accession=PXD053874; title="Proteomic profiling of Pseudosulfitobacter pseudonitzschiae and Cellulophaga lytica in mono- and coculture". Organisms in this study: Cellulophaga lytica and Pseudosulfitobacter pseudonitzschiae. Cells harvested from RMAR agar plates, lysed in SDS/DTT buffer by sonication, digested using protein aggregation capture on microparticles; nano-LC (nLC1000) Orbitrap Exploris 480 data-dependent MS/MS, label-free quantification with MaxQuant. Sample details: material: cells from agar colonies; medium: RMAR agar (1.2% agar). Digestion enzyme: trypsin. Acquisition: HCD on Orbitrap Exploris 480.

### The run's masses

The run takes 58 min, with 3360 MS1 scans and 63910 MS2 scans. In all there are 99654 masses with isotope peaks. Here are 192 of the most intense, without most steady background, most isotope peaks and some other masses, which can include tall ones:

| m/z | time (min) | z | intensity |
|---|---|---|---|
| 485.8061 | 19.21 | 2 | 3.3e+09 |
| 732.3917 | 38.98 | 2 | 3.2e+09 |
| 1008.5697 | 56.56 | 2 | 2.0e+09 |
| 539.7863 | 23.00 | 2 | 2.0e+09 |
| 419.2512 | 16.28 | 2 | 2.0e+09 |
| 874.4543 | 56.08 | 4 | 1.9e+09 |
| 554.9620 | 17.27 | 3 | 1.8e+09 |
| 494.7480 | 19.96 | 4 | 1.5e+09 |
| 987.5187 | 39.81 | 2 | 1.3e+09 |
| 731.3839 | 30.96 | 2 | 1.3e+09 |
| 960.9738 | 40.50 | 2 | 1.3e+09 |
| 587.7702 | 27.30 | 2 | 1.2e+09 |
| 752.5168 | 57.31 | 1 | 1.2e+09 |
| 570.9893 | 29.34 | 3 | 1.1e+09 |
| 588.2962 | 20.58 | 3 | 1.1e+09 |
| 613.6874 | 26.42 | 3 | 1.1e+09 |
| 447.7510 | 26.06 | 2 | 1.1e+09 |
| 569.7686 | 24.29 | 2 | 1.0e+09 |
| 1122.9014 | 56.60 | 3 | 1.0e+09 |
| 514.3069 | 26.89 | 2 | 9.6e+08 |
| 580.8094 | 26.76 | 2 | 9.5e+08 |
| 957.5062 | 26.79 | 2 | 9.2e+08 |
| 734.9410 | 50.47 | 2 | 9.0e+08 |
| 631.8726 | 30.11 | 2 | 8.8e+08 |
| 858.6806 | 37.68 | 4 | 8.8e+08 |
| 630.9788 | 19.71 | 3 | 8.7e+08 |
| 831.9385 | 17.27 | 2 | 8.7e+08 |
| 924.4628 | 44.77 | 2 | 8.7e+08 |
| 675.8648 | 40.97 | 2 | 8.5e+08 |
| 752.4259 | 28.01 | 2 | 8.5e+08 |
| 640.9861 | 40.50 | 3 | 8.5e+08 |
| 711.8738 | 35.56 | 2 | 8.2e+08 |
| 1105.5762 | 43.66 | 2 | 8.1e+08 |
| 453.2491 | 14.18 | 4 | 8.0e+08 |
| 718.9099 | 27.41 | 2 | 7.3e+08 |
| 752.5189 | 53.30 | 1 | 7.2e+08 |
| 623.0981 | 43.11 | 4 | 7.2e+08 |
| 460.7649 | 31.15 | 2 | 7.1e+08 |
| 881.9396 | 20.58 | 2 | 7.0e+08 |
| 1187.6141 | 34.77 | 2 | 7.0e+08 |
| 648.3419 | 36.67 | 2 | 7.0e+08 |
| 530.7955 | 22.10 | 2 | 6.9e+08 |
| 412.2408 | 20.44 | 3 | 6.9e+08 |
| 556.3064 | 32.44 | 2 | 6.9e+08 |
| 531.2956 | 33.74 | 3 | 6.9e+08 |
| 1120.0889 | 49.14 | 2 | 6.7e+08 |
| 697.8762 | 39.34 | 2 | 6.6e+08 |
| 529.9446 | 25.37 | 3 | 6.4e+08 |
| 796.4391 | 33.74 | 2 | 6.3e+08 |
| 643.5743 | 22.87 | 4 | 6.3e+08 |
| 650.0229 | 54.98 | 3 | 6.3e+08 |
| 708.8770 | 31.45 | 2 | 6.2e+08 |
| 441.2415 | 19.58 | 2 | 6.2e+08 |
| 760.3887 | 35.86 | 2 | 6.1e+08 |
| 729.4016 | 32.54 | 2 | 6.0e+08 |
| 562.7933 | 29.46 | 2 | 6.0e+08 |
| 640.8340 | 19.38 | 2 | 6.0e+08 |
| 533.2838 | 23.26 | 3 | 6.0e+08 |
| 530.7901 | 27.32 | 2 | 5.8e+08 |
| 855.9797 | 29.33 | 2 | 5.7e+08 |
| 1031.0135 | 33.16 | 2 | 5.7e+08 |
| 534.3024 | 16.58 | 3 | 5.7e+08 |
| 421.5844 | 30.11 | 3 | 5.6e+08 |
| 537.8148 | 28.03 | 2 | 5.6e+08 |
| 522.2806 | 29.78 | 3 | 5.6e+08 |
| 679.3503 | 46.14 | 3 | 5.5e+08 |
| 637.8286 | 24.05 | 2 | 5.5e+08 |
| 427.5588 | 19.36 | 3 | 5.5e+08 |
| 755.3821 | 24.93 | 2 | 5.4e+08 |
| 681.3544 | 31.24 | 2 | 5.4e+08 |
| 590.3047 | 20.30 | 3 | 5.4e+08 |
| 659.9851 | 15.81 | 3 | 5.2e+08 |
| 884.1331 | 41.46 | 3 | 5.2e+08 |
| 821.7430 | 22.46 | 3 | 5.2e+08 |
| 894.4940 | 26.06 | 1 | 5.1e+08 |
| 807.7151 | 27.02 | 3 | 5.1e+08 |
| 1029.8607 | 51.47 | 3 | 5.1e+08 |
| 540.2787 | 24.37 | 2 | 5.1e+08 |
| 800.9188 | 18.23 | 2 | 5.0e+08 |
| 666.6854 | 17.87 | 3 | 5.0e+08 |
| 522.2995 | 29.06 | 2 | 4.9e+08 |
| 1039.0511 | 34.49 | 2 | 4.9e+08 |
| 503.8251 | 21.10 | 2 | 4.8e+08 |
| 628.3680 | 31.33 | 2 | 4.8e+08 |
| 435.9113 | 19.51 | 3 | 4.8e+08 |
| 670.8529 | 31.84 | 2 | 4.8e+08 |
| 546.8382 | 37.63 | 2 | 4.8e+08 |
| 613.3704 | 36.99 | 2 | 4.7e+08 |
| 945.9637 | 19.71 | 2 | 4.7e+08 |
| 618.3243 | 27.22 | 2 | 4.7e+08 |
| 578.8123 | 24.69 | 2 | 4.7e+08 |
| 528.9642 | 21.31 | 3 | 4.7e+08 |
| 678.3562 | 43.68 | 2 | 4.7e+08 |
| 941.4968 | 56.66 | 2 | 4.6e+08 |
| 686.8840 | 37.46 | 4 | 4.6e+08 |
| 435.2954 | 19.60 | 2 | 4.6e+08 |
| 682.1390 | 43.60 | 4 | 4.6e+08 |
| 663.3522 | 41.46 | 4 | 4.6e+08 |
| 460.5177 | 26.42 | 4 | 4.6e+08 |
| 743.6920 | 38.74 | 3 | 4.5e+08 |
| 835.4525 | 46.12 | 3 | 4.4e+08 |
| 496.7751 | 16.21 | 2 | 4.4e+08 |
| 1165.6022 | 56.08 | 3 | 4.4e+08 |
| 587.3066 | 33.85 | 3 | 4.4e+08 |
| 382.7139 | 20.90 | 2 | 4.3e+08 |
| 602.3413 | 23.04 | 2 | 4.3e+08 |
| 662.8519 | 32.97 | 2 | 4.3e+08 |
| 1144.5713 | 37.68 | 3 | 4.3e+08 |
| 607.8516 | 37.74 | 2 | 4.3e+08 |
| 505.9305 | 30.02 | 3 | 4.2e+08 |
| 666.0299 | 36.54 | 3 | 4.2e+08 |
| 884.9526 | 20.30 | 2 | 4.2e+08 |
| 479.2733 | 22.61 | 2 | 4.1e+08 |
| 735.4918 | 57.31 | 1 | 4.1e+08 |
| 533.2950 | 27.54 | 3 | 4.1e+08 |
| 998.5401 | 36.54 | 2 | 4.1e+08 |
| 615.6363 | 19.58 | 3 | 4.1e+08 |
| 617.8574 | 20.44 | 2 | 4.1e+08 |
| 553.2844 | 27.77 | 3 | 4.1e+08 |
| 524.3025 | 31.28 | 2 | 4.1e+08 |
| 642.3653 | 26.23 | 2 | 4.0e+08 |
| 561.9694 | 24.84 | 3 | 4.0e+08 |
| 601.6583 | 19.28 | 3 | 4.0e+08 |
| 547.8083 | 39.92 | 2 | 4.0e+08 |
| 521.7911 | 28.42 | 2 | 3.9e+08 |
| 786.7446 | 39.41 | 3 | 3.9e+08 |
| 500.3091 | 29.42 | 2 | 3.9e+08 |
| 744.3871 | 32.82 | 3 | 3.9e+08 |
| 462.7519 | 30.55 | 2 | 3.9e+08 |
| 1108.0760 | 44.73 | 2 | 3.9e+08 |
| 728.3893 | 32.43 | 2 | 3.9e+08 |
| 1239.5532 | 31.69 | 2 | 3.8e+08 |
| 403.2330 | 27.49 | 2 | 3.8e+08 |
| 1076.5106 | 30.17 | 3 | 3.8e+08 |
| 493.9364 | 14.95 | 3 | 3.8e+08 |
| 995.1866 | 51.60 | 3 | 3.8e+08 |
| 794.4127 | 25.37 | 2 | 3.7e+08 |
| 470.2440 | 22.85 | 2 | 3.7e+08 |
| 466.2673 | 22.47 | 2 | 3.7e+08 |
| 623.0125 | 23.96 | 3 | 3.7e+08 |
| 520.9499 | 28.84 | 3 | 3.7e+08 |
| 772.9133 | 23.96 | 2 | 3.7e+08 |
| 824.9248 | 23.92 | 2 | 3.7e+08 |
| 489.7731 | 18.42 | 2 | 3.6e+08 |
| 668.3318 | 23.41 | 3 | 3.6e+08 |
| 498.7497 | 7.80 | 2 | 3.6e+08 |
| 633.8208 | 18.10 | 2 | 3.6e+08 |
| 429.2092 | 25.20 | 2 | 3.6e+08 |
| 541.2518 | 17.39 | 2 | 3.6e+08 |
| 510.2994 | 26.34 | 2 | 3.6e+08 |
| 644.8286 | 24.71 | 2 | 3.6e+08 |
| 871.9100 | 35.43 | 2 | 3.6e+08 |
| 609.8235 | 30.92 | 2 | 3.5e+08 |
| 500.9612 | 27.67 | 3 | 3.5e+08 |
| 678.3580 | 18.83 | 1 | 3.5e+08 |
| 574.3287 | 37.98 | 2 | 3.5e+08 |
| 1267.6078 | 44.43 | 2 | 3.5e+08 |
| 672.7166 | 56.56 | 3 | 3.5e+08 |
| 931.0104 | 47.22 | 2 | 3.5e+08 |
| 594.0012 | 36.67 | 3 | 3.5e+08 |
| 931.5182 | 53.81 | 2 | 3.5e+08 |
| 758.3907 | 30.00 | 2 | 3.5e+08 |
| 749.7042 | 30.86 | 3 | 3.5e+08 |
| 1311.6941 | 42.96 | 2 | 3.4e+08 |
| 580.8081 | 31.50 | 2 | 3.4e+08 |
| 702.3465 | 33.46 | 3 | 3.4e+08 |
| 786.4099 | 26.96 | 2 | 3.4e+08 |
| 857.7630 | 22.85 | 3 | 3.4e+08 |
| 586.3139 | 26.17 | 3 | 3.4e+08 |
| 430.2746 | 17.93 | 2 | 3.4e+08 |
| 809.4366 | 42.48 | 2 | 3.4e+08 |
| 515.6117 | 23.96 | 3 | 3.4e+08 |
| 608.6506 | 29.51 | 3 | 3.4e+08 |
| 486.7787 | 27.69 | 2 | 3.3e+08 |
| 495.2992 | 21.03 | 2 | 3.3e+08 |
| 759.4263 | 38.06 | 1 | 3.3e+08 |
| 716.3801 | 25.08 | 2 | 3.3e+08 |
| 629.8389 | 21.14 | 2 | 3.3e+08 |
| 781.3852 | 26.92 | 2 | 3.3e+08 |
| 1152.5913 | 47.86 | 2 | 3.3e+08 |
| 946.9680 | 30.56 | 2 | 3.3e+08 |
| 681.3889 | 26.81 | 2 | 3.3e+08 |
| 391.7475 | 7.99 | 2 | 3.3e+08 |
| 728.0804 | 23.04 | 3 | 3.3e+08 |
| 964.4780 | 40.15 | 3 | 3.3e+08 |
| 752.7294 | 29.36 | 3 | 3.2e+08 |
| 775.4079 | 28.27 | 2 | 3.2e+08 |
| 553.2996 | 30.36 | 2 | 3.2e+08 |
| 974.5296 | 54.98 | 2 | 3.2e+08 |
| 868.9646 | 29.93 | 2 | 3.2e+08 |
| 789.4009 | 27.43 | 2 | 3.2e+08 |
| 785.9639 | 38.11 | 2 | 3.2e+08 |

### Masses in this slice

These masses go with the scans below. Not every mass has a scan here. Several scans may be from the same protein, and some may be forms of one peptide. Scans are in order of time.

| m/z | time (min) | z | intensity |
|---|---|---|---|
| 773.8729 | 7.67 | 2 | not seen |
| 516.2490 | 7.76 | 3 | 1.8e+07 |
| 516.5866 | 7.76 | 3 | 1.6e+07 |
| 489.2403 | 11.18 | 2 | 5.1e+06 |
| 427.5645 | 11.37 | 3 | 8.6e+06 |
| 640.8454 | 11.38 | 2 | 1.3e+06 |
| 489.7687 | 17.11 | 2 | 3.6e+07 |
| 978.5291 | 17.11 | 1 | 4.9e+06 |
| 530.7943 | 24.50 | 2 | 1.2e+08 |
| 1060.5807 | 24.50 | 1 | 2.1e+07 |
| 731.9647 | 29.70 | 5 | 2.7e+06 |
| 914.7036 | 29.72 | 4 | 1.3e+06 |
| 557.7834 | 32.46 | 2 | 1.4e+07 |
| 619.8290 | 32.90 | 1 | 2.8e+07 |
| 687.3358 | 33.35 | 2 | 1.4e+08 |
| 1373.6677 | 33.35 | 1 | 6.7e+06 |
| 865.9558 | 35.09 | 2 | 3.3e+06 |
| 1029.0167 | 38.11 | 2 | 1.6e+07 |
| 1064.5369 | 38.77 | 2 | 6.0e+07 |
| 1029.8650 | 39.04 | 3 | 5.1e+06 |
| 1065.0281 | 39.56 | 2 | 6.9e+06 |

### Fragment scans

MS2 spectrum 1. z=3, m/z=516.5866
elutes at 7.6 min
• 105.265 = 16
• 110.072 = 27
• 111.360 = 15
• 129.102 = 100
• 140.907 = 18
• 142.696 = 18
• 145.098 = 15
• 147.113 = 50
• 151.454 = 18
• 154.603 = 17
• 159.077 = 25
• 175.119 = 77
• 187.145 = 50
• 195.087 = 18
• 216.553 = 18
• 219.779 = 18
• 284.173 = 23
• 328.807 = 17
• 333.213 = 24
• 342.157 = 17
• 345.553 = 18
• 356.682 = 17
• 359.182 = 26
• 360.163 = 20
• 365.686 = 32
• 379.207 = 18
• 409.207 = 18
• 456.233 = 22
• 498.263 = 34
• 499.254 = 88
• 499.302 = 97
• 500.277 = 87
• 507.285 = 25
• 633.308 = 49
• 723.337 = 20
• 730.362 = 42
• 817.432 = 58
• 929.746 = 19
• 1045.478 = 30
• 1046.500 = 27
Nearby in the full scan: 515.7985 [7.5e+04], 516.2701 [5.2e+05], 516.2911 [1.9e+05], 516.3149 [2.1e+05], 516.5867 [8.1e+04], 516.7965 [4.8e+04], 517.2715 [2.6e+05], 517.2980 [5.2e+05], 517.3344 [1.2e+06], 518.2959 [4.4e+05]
Assignment: TGNTKPMSPPHDHK as its M+1 isotope, 95%
Annotation: 110.072 (immonium H); 129.102 (y1-H2O); 147.113 (y1); 159.077 (b2); 284.173 (y2); 356.682 (b7-H2O(2+)); 365.686 (b7(2+)); 409.207 (y7(2+)); 633.308 (y5); 723.337 (y13(2+)); 730.362 (b7); 1045.478 (y9)

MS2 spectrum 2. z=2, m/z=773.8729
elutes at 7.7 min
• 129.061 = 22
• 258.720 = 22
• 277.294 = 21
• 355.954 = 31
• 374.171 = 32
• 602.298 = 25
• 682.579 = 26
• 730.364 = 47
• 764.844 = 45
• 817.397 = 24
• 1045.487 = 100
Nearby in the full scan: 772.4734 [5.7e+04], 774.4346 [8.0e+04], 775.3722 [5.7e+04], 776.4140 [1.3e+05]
Assignment: TGNTKPMSPPHDHK, 90%
Annotation: 374.171 (b4); 730.364 (b7); 817.397 (b8); 1045.487 (y9)

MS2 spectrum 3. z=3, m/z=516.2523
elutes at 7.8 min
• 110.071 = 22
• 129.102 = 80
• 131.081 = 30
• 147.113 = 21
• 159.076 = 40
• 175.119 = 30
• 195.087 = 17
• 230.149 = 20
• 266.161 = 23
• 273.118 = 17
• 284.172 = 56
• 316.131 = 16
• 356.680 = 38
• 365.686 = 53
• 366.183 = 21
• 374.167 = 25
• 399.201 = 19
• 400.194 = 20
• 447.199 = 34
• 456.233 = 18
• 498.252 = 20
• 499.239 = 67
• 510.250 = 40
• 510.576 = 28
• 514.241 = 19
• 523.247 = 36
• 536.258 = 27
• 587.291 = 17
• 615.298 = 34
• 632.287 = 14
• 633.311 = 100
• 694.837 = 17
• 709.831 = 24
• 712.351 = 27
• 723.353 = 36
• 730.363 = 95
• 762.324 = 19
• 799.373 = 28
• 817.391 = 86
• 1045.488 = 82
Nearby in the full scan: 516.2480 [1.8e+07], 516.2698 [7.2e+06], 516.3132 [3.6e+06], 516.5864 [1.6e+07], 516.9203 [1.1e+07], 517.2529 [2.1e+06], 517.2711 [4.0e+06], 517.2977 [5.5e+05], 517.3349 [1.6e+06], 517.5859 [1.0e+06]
Same neutral mass as scan 2, in a different charge state and at about the same time. The peaks in common include scan 2's b4, b7, b8 and y9.
Assignment: TGNTKPMSPPHDHK, 99%
Annotation: 110.071 (immonium H); 129.102 (y1-H2O); 131.081 (a2); 147.113 (y1); 159.076 (b2); 230.149 (TK internal); 266.161 (y2-H2O); 273.118 (b3); 284.172 (y2); 316.131 (PMS internal); 356.680 (b7-H2O(2+)); 365.686 (b7(2+)); 374.167 (b4); 399.201 (y3); 400.194 (b8-H2O(2+)); 447.199 (PPHD internal); 510.250 (parent-H2O(3+)); 510.576 (parent-NH3(3+)); 514.241 (y9-H2O(2+)); 523.247 (y9(2+)); 536.258 (y4); 587.291 (y10(2+)); 615.298 (y5-H2O); 632.287 (b12(2+)); 633.311 (y5); 694.837 (y12(2+)); 712.351 (b7-H2O); 723.353 (y13(2+)); 730.363 (b7); 799.373 (b8-H2O); 817.391 (b8); 1045.488 (y9)

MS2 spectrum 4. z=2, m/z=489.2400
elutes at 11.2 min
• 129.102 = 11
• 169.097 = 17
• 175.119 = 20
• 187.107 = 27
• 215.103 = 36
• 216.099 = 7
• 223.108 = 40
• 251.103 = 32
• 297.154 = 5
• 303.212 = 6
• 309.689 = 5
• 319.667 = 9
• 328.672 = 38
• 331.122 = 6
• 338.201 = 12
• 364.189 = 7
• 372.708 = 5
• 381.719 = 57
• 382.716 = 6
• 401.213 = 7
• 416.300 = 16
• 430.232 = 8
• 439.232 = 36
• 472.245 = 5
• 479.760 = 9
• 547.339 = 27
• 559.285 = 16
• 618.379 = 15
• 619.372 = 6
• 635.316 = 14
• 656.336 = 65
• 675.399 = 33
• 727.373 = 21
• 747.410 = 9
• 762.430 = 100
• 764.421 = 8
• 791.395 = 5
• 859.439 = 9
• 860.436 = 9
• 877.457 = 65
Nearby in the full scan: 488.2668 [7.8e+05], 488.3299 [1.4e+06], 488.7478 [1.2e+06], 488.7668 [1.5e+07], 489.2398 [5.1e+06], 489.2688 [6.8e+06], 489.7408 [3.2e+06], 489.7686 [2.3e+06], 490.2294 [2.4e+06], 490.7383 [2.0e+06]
Assignment: SYAPGTPER, 99%
Annotation: 175.119 (y1); 223.108 (a2); 251.103 (b2); 319.667 (y6-H2O(2+)); 328.672 (y6(2+)); 364.189 (y7(2+)); 401.213 (y3); 559.285 (y5); 656.336 (y6); 727.373 (y7)
Another precursor seems to contribute: VDSGAMLKR (2+, m/z 488.77): 215.103 (b2); 303.212 (y2); 416.300 (y3); 547.339 (y4); 618.379 (y5); 675.399 (y6); 762.430 (y7); 877.457 (y8)

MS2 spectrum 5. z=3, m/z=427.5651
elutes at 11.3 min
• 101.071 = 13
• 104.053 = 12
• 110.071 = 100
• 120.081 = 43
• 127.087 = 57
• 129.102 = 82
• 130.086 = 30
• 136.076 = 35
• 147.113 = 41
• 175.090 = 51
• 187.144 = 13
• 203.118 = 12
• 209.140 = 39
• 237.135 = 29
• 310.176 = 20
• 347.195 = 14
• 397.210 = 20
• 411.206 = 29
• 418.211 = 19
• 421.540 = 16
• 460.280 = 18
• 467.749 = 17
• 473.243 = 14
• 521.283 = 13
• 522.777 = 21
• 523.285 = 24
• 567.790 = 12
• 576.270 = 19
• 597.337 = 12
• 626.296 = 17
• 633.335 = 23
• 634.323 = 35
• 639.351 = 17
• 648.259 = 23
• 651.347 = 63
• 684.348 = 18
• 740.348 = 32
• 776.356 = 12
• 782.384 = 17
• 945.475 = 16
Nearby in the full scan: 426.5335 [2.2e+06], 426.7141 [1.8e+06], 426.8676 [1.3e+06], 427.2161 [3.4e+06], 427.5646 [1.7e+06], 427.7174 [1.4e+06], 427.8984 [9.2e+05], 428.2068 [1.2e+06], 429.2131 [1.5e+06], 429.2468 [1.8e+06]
Assignment: HVVGQYHLAEK, 99%
Annotation: 101.071 (immonium Q); 110.071 (immonium H); 129.102 (y1-H2O); 130.086 (y1-NH3); 136.076 (immonium Y); 147.113 (y1); 209.140 (a2); 237.135 (b2); 347.195 (y3); 411.206 (b7(2+)); 460.280 (y4); 467.749 (b8(2+)); 473.243 (y8(2+)); 521.283 (b5); 522.777 (y9(2+)); 567.790 (b10(2+)); 597.337 (y5); 684.348 (b6); 945.475 (y8)

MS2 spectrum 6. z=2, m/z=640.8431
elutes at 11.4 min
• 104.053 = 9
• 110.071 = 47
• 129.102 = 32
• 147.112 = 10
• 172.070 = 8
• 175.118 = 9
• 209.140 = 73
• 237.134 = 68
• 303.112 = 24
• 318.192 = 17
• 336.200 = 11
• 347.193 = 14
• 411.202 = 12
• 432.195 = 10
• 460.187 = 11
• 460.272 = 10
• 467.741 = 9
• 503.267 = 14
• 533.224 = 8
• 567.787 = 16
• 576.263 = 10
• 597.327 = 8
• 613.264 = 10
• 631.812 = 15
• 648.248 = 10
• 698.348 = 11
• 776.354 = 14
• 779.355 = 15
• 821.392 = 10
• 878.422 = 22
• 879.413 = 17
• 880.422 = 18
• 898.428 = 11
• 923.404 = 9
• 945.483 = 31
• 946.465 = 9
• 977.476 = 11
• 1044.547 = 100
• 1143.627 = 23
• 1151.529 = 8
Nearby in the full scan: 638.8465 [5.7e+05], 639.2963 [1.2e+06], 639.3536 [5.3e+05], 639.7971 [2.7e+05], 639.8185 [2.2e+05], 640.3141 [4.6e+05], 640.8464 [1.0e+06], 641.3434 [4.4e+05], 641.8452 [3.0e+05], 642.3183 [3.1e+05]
Same neutral mass as scan 5, in a different charge state and at about the same time. The peaks in common include scan 5's b7(2+), b8(2+), b10(2+), y1, y3, y4, y5 and y8.
Assignment: HVVGQYHLAEK, 99%
Annotation: 110.071 (immonium H); 129.102 (y1-H2O); 147.112 (y1); 209.140 (a2); 237.134 (b2); 318.192 (b3-H2O); 336.200 (b3); 347.193 (y3); 411.202 (b7(2+)); 460.272 (y4); 467.741 (b8(2+)); 503.267 (b9(2+)); 567.787 (b10(2+)); 597.327 (y5); 821.392 (b7); 945.483 (y8); 1044.547 (y9); 1143.627 (y10)

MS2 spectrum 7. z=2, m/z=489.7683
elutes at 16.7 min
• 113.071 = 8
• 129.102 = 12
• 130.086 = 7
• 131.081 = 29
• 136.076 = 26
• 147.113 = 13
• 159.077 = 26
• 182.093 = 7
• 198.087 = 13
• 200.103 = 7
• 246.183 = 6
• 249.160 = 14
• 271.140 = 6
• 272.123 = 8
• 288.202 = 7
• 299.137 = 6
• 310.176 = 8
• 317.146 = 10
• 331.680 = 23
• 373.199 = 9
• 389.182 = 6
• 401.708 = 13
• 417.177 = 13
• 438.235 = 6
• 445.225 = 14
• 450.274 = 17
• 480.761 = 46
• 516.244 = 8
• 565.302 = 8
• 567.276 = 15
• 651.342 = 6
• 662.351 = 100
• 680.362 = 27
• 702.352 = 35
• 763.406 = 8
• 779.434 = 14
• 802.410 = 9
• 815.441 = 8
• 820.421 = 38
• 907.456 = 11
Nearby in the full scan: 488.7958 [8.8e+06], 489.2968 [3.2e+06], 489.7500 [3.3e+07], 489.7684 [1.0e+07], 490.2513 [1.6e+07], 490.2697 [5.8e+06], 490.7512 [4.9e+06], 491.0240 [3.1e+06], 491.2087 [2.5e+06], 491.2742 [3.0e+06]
Assignment: QAVLEQYK, 99%
Annotation: 129.102 (y1-H2O); 130.086 (y1-NH3); 136.076 (immonium Y); 147.113 (y1); 182.093 (b2-H2O); 200.103 (b2); 310.176 (y2); 331.680 (y5-H2O(2+)); 438.235 (y3); 480.761 (parent-H2O(2+)); 567.276 (y4); 651.342 (b6-H2O); 662.351 (y5-H2O); 680.362 (y5); 779.434 (y6)
Another precursor seems to contribute: ASGTPDGFVK (2+, m/z 489.75): 159.077 (b2); 246.183 (y2); 317.146 (b4); 450.274 (y4); 565.302 (y5); 820.421 (y8); 907.456 (y9)

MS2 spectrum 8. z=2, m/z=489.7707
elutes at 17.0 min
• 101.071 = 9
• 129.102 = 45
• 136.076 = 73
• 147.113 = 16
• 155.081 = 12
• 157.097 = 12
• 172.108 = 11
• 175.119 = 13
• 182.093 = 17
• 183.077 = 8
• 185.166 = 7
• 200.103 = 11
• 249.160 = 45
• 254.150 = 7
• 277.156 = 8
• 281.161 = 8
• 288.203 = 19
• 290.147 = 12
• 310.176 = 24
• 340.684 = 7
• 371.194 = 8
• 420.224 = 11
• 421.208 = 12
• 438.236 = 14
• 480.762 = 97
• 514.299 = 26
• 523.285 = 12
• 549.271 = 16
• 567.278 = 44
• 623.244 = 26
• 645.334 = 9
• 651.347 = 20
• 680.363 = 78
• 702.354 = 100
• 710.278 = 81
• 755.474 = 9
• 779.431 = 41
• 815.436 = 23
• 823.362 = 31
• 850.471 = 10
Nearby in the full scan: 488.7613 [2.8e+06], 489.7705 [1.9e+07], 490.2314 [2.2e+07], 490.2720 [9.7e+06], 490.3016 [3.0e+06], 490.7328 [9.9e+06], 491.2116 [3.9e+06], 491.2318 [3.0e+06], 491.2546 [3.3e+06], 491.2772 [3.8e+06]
Same precursor as scan 7 and at about the same time. Shared peaks include scan 7's b2, y1, y2, y3, y4, y5 and y6.
Assignment: QAVLEQYK, 90%
Annotation: 101.071 (a1); 129.102 (y1-H2O); 136.076 (immonium Y); 147.113 (y1); 172.108 (a2); 182.093 (b2-H2O); 183.077 (b2-NH3); 200.103 (b2); 281.161 (b3-H2O); 310.176 (y2); 340.684 (y5(2+)); 371.194 (LEQ internal); 420.224 (y3-H2O); 421.208 (y3-NH3); 438.236 (y3); 480.762 (parent-H2O(2+)); 523.285 (b5-H2O); 549.271 (y4-H2O); 567.278 (y4); 651.347 (b6-H2O); 680.363 (y5); 779.431 (y6); 850.471 (y7)

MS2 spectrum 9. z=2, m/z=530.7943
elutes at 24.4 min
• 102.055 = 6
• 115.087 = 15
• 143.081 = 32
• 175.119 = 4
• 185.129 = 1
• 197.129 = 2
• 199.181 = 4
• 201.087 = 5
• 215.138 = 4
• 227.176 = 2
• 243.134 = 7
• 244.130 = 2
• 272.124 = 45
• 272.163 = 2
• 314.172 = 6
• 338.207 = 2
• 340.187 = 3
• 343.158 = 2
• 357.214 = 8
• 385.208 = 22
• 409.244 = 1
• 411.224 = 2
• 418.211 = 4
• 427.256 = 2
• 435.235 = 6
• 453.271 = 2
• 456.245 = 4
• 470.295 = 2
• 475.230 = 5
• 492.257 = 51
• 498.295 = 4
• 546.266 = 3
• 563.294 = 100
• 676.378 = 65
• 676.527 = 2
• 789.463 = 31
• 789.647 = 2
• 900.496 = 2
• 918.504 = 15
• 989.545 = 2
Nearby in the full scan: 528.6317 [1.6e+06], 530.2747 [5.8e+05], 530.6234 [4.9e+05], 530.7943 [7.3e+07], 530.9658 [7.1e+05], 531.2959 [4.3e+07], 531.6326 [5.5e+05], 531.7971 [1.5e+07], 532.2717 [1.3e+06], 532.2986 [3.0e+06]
Assignment: AAELIAGPYR, 99%
Annotation: 102.055 (immonium E); 115.087 (a2); 143.081 (b2); 175.119 (y1); 185.129 (IA internal); 199.181 (LI-CO internal); 201.087 (AE internal); 215.138 (EL-CO internal); 227.176 (LI internal); 243.134 (EL internal); 244.130 (a3); 272.124 (b3); 314.172 (AEL internal); 357.214 (a4); 385.208 (b4); 418.211 (y3-NH3); 427.256 (AELI internal); 435.235 (y3); 470.295 (a5); 475.230 (y4-NH3); 492.257 (y4); 498.295 (b5); 546.266 (y5-NH3); 563.294 (y5); 676.378 (y6); 789.463 (y7); 900.496 (y8-H2O); 918.504 (y8); 989.545 (y9)

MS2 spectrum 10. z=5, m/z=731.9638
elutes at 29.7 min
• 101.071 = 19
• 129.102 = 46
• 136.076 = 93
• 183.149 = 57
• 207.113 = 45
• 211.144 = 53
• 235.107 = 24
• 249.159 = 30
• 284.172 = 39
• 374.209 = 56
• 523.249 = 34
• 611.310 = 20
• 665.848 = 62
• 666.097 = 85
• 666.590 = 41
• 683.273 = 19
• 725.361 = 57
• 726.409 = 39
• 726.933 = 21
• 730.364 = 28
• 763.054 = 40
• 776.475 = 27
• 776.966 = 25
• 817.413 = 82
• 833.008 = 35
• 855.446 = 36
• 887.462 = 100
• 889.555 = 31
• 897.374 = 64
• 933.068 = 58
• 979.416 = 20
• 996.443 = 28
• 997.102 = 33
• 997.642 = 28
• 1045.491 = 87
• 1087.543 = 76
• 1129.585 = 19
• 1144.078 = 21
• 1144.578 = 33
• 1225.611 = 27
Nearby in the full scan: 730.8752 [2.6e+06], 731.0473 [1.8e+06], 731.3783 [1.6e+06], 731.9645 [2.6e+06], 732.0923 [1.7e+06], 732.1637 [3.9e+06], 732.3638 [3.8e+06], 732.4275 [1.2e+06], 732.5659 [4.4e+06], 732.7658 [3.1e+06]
Against scan 3, the neutral mass is about 2109.05 Da heavier. Recurring here: that scan's y2, y9 and y9(2+).
Assignment: AYYNGNVDVPLYIGAEEIKTGNTKPMSPPHDHK, 90%
Annotation: 129.102 (y1-H2O); 136.076 (immonium Y); 183.149 (PL-CO internal); 207.113 (a2); 211.144 (PL internal); 235.107 (b2); 284.172 (y2); 374.209 (PLY internal); 523.249 (y9(2+)); 683.273 (b6); 725.361 (y20(3+)); 730.364 (y6); 763.054 (y21(3+)); 817.413 (y22(3+)); 887.462 (y24(3+)); 897.374 (b8); 979.416 (b9-NH3); 996.443 (b9); 1045.491 (y9); 1087.543 (y20(2+)); 1144.078 (y21(2+)); 1144.578 (y21(2+) isotope); 1225.611 (y22(2+))

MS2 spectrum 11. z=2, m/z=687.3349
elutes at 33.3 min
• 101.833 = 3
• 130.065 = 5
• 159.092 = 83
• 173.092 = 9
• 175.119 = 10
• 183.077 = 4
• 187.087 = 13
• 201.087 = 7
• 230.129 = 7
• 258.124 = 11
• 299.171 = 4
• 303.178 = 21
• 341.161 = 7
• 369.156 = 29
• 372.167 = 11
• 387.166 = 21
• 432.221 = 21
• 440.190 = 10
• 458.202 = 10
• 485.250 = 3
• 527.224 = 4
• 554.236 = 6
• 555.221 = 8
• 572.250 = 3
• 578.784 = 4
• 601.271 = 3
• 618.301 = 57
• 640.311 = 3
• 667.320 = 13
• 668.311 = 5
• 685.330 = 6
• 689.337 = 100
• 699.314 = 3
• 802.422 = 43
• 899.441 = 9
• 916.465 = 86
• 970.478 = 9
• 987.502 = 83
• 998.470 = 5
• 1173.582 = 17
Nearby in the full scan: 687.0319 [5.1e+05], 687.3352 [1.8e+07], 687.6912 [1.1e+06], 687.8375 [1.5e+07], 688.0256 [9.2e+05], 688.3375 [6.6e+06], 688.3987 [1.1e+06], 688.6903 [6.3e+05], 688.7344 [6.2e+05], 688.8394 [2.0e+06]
Assignment: EAWANLAWEQR, 99%
Annotation: 159.092 (immonium W); 173.092 (a2); 175.119 (y1); 183.077 (b2-H2O); 201.087 (b2); 230.129 (AW-CO internal); 258.124 (AW internal); 299.171 (ANL internal); 303.178 (y2); 369.156 (b3-H2O); 372.167 (WAN internal); 387.166 (b3); 432.221 (y3); 440.190 (b4-H2O); 458.202 (b4); 485.250 (y8-H2O(2+)); 554.236 (b5-H2O); 555.221 (b5-NH3); 572.250 (b5); 578.784 (y9-NH3(2+)); 601.271 (y4-NH3); 618.301 (y4); 667.320 (b6-H2O); 668.311 (b6-NH3); 685.330 (b6); 689.337 (y5); 802.422 (y6); 899.441 (y7-NH3); 916.465 (y7); 970.478 (y8-NH3); 987.502 (y8); 1173.582 (y9)

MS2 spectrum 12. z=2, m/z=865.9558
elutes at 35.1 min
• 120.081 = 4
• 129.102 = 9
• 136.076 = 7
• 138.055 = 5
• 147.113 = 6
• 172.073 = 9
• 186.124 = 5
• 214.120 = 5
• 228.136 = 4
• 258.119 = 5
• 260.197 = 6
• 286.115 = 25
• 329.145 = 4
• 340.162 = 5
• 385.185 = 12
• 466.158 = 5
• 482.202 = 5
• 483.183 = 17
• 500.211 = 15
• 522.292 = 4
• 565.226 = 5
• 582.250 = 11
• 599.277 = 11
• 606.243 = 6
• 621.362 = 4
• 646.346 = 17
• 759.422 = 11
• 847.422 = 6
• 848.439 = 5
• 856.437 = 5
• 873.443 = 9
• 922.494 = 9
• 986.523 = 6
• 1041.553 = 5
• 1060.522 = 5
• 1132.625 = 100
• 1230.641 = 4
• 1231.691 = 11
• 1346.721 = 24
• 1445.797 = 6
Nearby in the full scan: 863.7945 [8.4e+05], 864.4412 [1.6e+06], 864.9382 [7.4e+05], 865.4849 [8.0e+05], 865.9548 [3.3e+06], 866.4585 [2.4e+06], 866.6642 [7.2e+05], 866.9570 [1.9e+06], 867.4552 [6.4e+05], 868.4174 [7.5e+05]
Assignment: NGNVDVPLYIGAEEIK, 99%
Annotation: 129.102 (y1-H2O); 136.076 (immonium Y); 147.113 (y1); 172.073 (b2); 186.124 (NV-CO internal); 214.120 (NV internal); 258.119 (a3); 260.197 (y2); 286.115 (b3); 329.145 (NVD internal); 385.185 (b4); 482.202 (b5-H2O); 483.183 (b5-NH3); 500.211 (b5); 582.250 (b6-NH3); 599.277 (b6); 646.346 (y6); 759.422 (y7); 922.494 (y8); 1132.625 (y10); 1231.691 (y11); 1346.721 (y12); 1445.797 (y13)

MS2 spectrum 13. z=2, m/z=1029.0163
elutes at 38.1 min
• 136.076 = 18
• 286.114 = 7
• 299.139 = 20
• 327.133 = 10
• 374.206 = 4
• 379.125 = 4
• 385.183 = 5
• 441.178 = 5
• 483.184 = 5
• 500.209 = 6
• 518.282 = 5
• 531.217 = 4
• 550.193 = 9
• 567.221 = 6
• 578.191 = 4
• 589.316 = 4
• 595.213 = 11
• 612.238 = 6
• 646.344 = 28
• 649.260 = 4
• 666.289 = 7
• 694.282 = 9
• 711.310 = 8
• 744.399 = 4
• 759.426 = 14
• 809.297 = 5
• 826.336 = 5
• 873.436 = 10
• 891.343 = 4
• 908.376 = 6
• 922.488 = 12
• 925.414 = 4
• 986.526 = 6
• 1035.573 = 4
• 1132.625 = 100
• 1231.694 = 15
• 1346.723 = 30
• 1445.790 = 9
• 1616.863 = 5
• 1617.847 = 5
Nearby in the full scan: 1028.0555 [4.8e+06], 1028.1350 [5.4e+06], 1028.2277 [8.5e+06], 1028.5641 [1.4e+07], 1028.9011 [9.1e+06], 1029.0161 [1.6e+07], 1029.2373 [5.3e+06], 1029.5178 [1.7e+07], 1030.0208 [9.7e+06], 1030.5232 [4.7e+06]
Compared with scan 12, the neutral mass is about 326.12 Da heavier. Recurring here: scan 12's y6, y7, y8, y10, y11, y12 and y13. Moved by the same mass: scan 12's b3 to 612.238 (b5 here), b4 to 711.310 (b6 here), b5 to 826.336 (b7 here), b6 to 925.414 (b8 here).
Assignment: YYNGNVDVPLYIGAEEIK, 99%
Annotation: 136.076 (immonium Y); 286.114 (NGN internal); 299.139 (a2); 327.133 (b2); 374.206 (PLY internal); 385.183 (NGNV internal); 441.178 (b3); 518.282 (y4); 589.316 (y5); 595.213 (b5-NH3); 612.238 (b5); 646.344 (y6); 694.282 (b6-NH3); 711.310 (b6); 759.426 (y7); 826.336 (b7); 908.376 (b8-NH3); 922.488 (y8); 925.414 (b8); 1035.573 (y9); 1132.625 (y10); 1231.694 (y11); 1346.723 (y12); 1445.790 (y13); 1616.863 (y15)

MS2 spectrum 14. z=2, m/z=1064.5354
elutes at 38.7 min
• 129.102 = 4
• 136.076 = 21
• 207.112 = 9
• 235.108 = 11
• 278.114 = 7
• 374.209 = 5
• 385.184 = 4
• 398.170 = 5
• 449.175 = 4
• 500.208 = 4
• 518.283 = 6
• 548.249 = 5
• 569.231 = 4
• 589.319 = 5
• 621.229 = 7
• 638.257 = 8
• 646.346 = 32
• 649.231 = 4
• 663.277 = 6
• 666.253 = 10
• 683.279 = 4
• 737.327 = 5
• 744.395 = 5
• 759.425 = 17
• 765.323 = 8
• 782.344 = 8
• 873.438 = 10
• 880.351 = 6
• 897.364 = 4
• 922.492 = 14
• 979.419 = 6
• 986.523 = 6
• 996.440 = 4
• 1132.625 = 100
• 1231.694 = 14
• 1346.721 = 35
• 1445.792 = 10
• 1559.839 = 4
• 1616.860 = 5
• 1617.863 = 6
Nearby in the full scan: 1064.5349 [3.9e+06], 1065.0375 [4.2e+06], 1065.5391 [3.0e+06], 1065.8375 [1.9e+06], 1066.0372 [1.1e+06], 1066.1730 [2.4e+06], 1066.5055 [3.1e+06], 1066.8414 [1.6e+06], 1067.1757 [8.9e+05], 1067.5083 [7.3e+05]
Relative to scan 13, the neutral mass is about 71.04 Da heavier. The peaks in common include scan 13's y6, y7, y8, y10, y11, y12, y13 and y15. Shifted by that mass: scan 13's b2 to 398.170 (b3 here), b5 to 683.279 (b6 here), b6 to 782.344 (b7 here), b7 to 897.364 (b8 here), b8 to 996.440 (b9 here).
Assignment: AYYNGNVDVPLYIGAEEIK, 99%
Annotation: 129.102 (y1-H2O); 136.076 (immonium Y); 207.112 (a2); 235.108 (b2); 278.114 (YN internal); 374.209 (PLY internal); 385.184 (NGNV internal); 398.170 (b3); 449.175 (YNGN internal); 518.283 (y4); 569.231 (b5); 589.319 (y5); 646.346 (y6); 666.253 (b6-NH3); 683.279 (b6); 759.425 (y7); 765.323 (b7-NH3); 782.344 (b7); 880.351 (b8-NH3); 897.364 (b8); 922.492 (y8); 979.419 (b9-NH3); 996.440 (b9); 1132.625 (y10); 1231.694 (y11); 1346.721 (y12); 1445.792 (y13); 1559.839 (y14); 1616.860 (y15); 1617.863 (y15 isotope)

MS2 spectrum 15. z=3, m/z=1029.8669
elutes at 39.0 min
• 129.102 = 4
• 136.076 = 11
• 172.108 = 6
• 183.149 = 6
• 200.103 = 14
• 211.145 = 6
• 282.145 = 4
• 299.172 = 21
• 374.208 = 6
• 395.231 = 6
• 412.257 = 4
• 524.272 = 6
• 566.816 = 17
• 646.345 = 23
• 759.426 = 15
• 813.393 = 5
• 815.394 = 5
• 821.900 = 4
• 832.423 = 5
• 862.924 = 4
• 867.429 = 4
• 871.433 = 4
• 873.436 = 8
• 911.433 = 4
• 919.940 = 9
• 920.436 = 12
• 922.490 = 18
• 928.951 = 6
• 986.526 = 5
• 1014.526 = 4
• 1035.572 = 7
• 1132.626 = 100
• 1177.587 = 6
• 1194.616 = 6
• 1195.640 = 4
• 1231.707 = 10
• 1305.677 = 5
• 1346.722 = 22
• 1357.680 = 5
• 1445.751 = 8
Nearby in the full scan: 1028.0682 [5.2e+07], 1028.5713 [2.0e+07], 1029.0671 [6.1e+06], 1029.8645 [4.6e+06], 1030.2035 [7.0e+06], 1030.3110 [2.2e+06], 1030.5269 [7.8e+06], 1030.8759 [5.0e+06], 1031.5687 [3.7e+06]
Compared with scan 14, this peptide measures about 959.52 Da heavier. Recurring here: scan 14's y6, y7, y8, y10, y11 and y12. Moved by the same mass: scan 14's b2 to 1194.616 (b10 here), b3 to 1357.680 (b11 here).
Assignment: QAVLEQYKAYYNGNVDVPLYIGAEEIK, 99%
Annotation: 129.102 (y1-H2O); 136.076 (immonium Y); 172.108 (a2); 183.149 (PL-CO internal); 200.103 (b2); 211.145 (PL internal); 282.145 (b3-NH3); 299.172 (b3); 374.208 (PLY internal); 395.231 (b4-NH3); 412.257 (b4); 524.272 (b5-NH3); 566.816 (y10(2+)); 646.345 (y6); 759.426 (y7); 813.393 (b14-NH3(2+)); 815.394 (b7-NH3); 821.900 (b14(2+)); 832.423 (b7); 862.924 (b15-NH3(2+)); 871.433 (b15(2+)); 919.940 (b16-H2O(2+)); 920.436 (b16-NH3(2+)); 922.490 (y8); 928.951 (b16(2+)); 1014.526 (b9-NH3); 1035.572 (y9); 1132.626 (y10); 1177.587 (b10-NH3); 1194.616 (b10); 1231.707 (y11); 1346.722 (y12); 1357.680 (b11)

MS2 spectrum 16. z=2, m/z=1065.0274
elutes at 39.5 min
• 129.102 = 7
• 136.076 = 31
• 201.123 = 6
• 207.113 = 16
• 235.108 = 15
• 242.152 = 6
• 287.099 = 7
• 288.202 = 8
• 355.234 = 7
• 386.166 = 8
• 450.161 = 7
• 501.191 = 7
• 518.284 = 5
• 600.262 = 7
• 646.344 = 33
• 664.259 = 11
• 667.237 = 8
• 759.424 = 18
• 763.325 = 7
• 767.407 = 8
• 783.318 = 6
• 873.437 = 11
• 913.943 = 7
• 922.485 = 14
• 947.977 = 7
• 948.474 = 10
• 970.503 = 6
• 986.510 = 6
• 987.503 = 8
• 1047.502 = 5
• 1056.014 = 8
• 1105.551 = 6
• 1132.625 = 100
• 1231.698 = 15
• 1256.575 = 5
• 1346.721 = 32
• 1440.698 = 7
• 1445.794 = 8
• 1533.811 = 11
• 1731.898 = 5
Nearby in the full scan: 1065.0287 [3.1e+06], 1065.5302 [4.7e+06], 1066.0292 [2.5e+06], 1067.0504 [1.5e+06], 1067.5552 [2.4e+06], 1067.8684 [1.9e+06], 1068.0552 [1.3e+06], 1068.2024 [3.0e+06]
Relative to scan 14, this peptide measures about 0.98 Da heavier. Recurring here: that scan's y4, y6, y7, y8, y10, y11, y12 and y13.
Assignment: AYYN[+0.9840]GNVDVPLYIGAEEIK, 95%
Annotation: 129.102 (y1-H2O); 136.076 (immonium Y); 207.113 (a2); 235.108 (b2); 242.152 (IGA internal); 287.099 (N[+0.9840]GN internal); 386.166 (N[+0.9840]GNV internal); 450.161 (YN[+0.9840]GN internal); 518.284 (y4); 646.344 (y6); 667.237 (b6-NH3); 759.424 (y7); 922.485 (y8); 947.977 (y17(2+)); 948.474 (y17(2+) isotope); 1056.014 (parent-H2O(2+)); 1132.625 (y10); 1231.698 (y11); 1346.721 (y12); 1445.794 (y13); 1731.898 (y16)

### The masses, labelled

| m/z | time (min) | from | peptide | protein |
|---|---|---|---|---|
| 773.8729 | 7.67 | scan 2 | TGNTKPMSPPHDHK | L-glutamate gamma-semialdehyde dehydrogenase (F0RB68) |
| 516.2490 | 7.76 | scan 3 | TGNTKPMSPPHDHK | L-glutamate gamma-semialdehyde dehydrogenase (F0RB68) |
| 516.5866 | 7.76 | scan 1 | TGNTKPMSPPHDHK as its M+1 isotope | L-glutamate gamma-semialdehyde dehydrogenase (F0RB68) |
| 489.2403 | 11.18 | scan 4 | SYAPGTPER | L-glutamate gamma-semialdehyde dehydrogenase (F0RB68) |
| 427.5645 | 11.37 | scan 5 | HVVGQYHLAEK | L-glutamate gamma-semialdehyde dehydrogenase (F0RB68) |
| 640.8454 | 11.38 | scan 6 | HVVGQYHLAEK | L-glutamate gamma-semialdehyde dehydrogenase (F0RB68) |
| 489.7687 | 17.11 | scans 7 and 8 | QAVLEQYK | L-glutamate gamma-semialdehyde dehydrogenase (F0RB68) |
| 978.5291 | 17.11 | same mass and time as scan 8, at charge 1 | QAVLEQYK | L-glutamate gamma-semialdehyde dehydrogenase (F0RB68) |
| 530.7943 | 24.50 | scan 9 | AAELIAGPYR | L-glutamate gamma-semialdehyde dehydrogenase (F0RB68) |
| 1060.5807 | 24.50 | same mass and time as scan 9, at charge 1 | AAELIAGPYR | L-glutamate gamma-semialdehyde dehydrogenase (F0RB68) |
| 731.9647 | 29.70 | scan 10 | AYYNGNVDVPLYIGAEEIKTGNTKPMSPPHDHK | L-glutamate gamma-semialdehyde dehydrogenase (F0RB68) |
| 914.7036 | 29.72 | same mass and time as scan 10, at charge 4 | AYYNGNVDVPLYIGAEEIKTGNTKPMSPPHDHK | L-glutamate gamma-semialdehyde dehydrogenase (F0RB68) |
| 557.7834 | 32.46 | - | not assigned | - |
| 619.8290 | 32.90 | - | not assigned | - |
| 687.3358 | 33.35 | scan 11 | EAWANLAWEQR | L-glutamate gamma-semialdehyde dehydrogenase (F0RB68) |
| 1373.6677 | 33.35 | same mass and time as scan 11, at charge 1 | EAWANLAWEQR | L-glutamate gamma-semialdehyde dehydrogenase (F0RB68) |
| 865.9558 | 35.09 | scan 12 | NGNVDVPLYIGAEEIK | L-glutamate gamma-semialdehyde dehydrogenase (F0RB68) |
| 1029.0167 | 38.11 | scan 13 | YYNGNVDVPLYIGAEEIK | L-glutamate gamma-semialdehyde dehydrogenase (F0RB68) |
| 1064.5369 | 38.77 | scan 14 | AYYNGNVDVPLYIGAEEIK | L-glutamate gamma-semialdehyde dehydrogenase (F0RB68) |
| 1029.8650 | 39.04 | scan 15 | QAVLEQYKAYYNGNVDVPLYIGAEEIK | L-glutamate gamma-semialdehyde dehydrogenase (F0RB68) |
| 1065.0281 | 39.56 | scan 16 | AYYN[+0.9840]GNVDVPLYIGAEEIK | L-glutamate gamma-semialdehyde dehydrogenase (F0RB68) |

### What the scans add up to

- Scans 1, 2, 3, 4, 5, 6, 7, 8, 9, 10, 11, 12, 13, 14, 15 and 16: 11 peptides of L-glutamate gamma-semialdehyde dehydrogenase (Celly_0635, F0RB68). These scans cover residues 18-78, 93-103 and 110-119 of its 542 residues.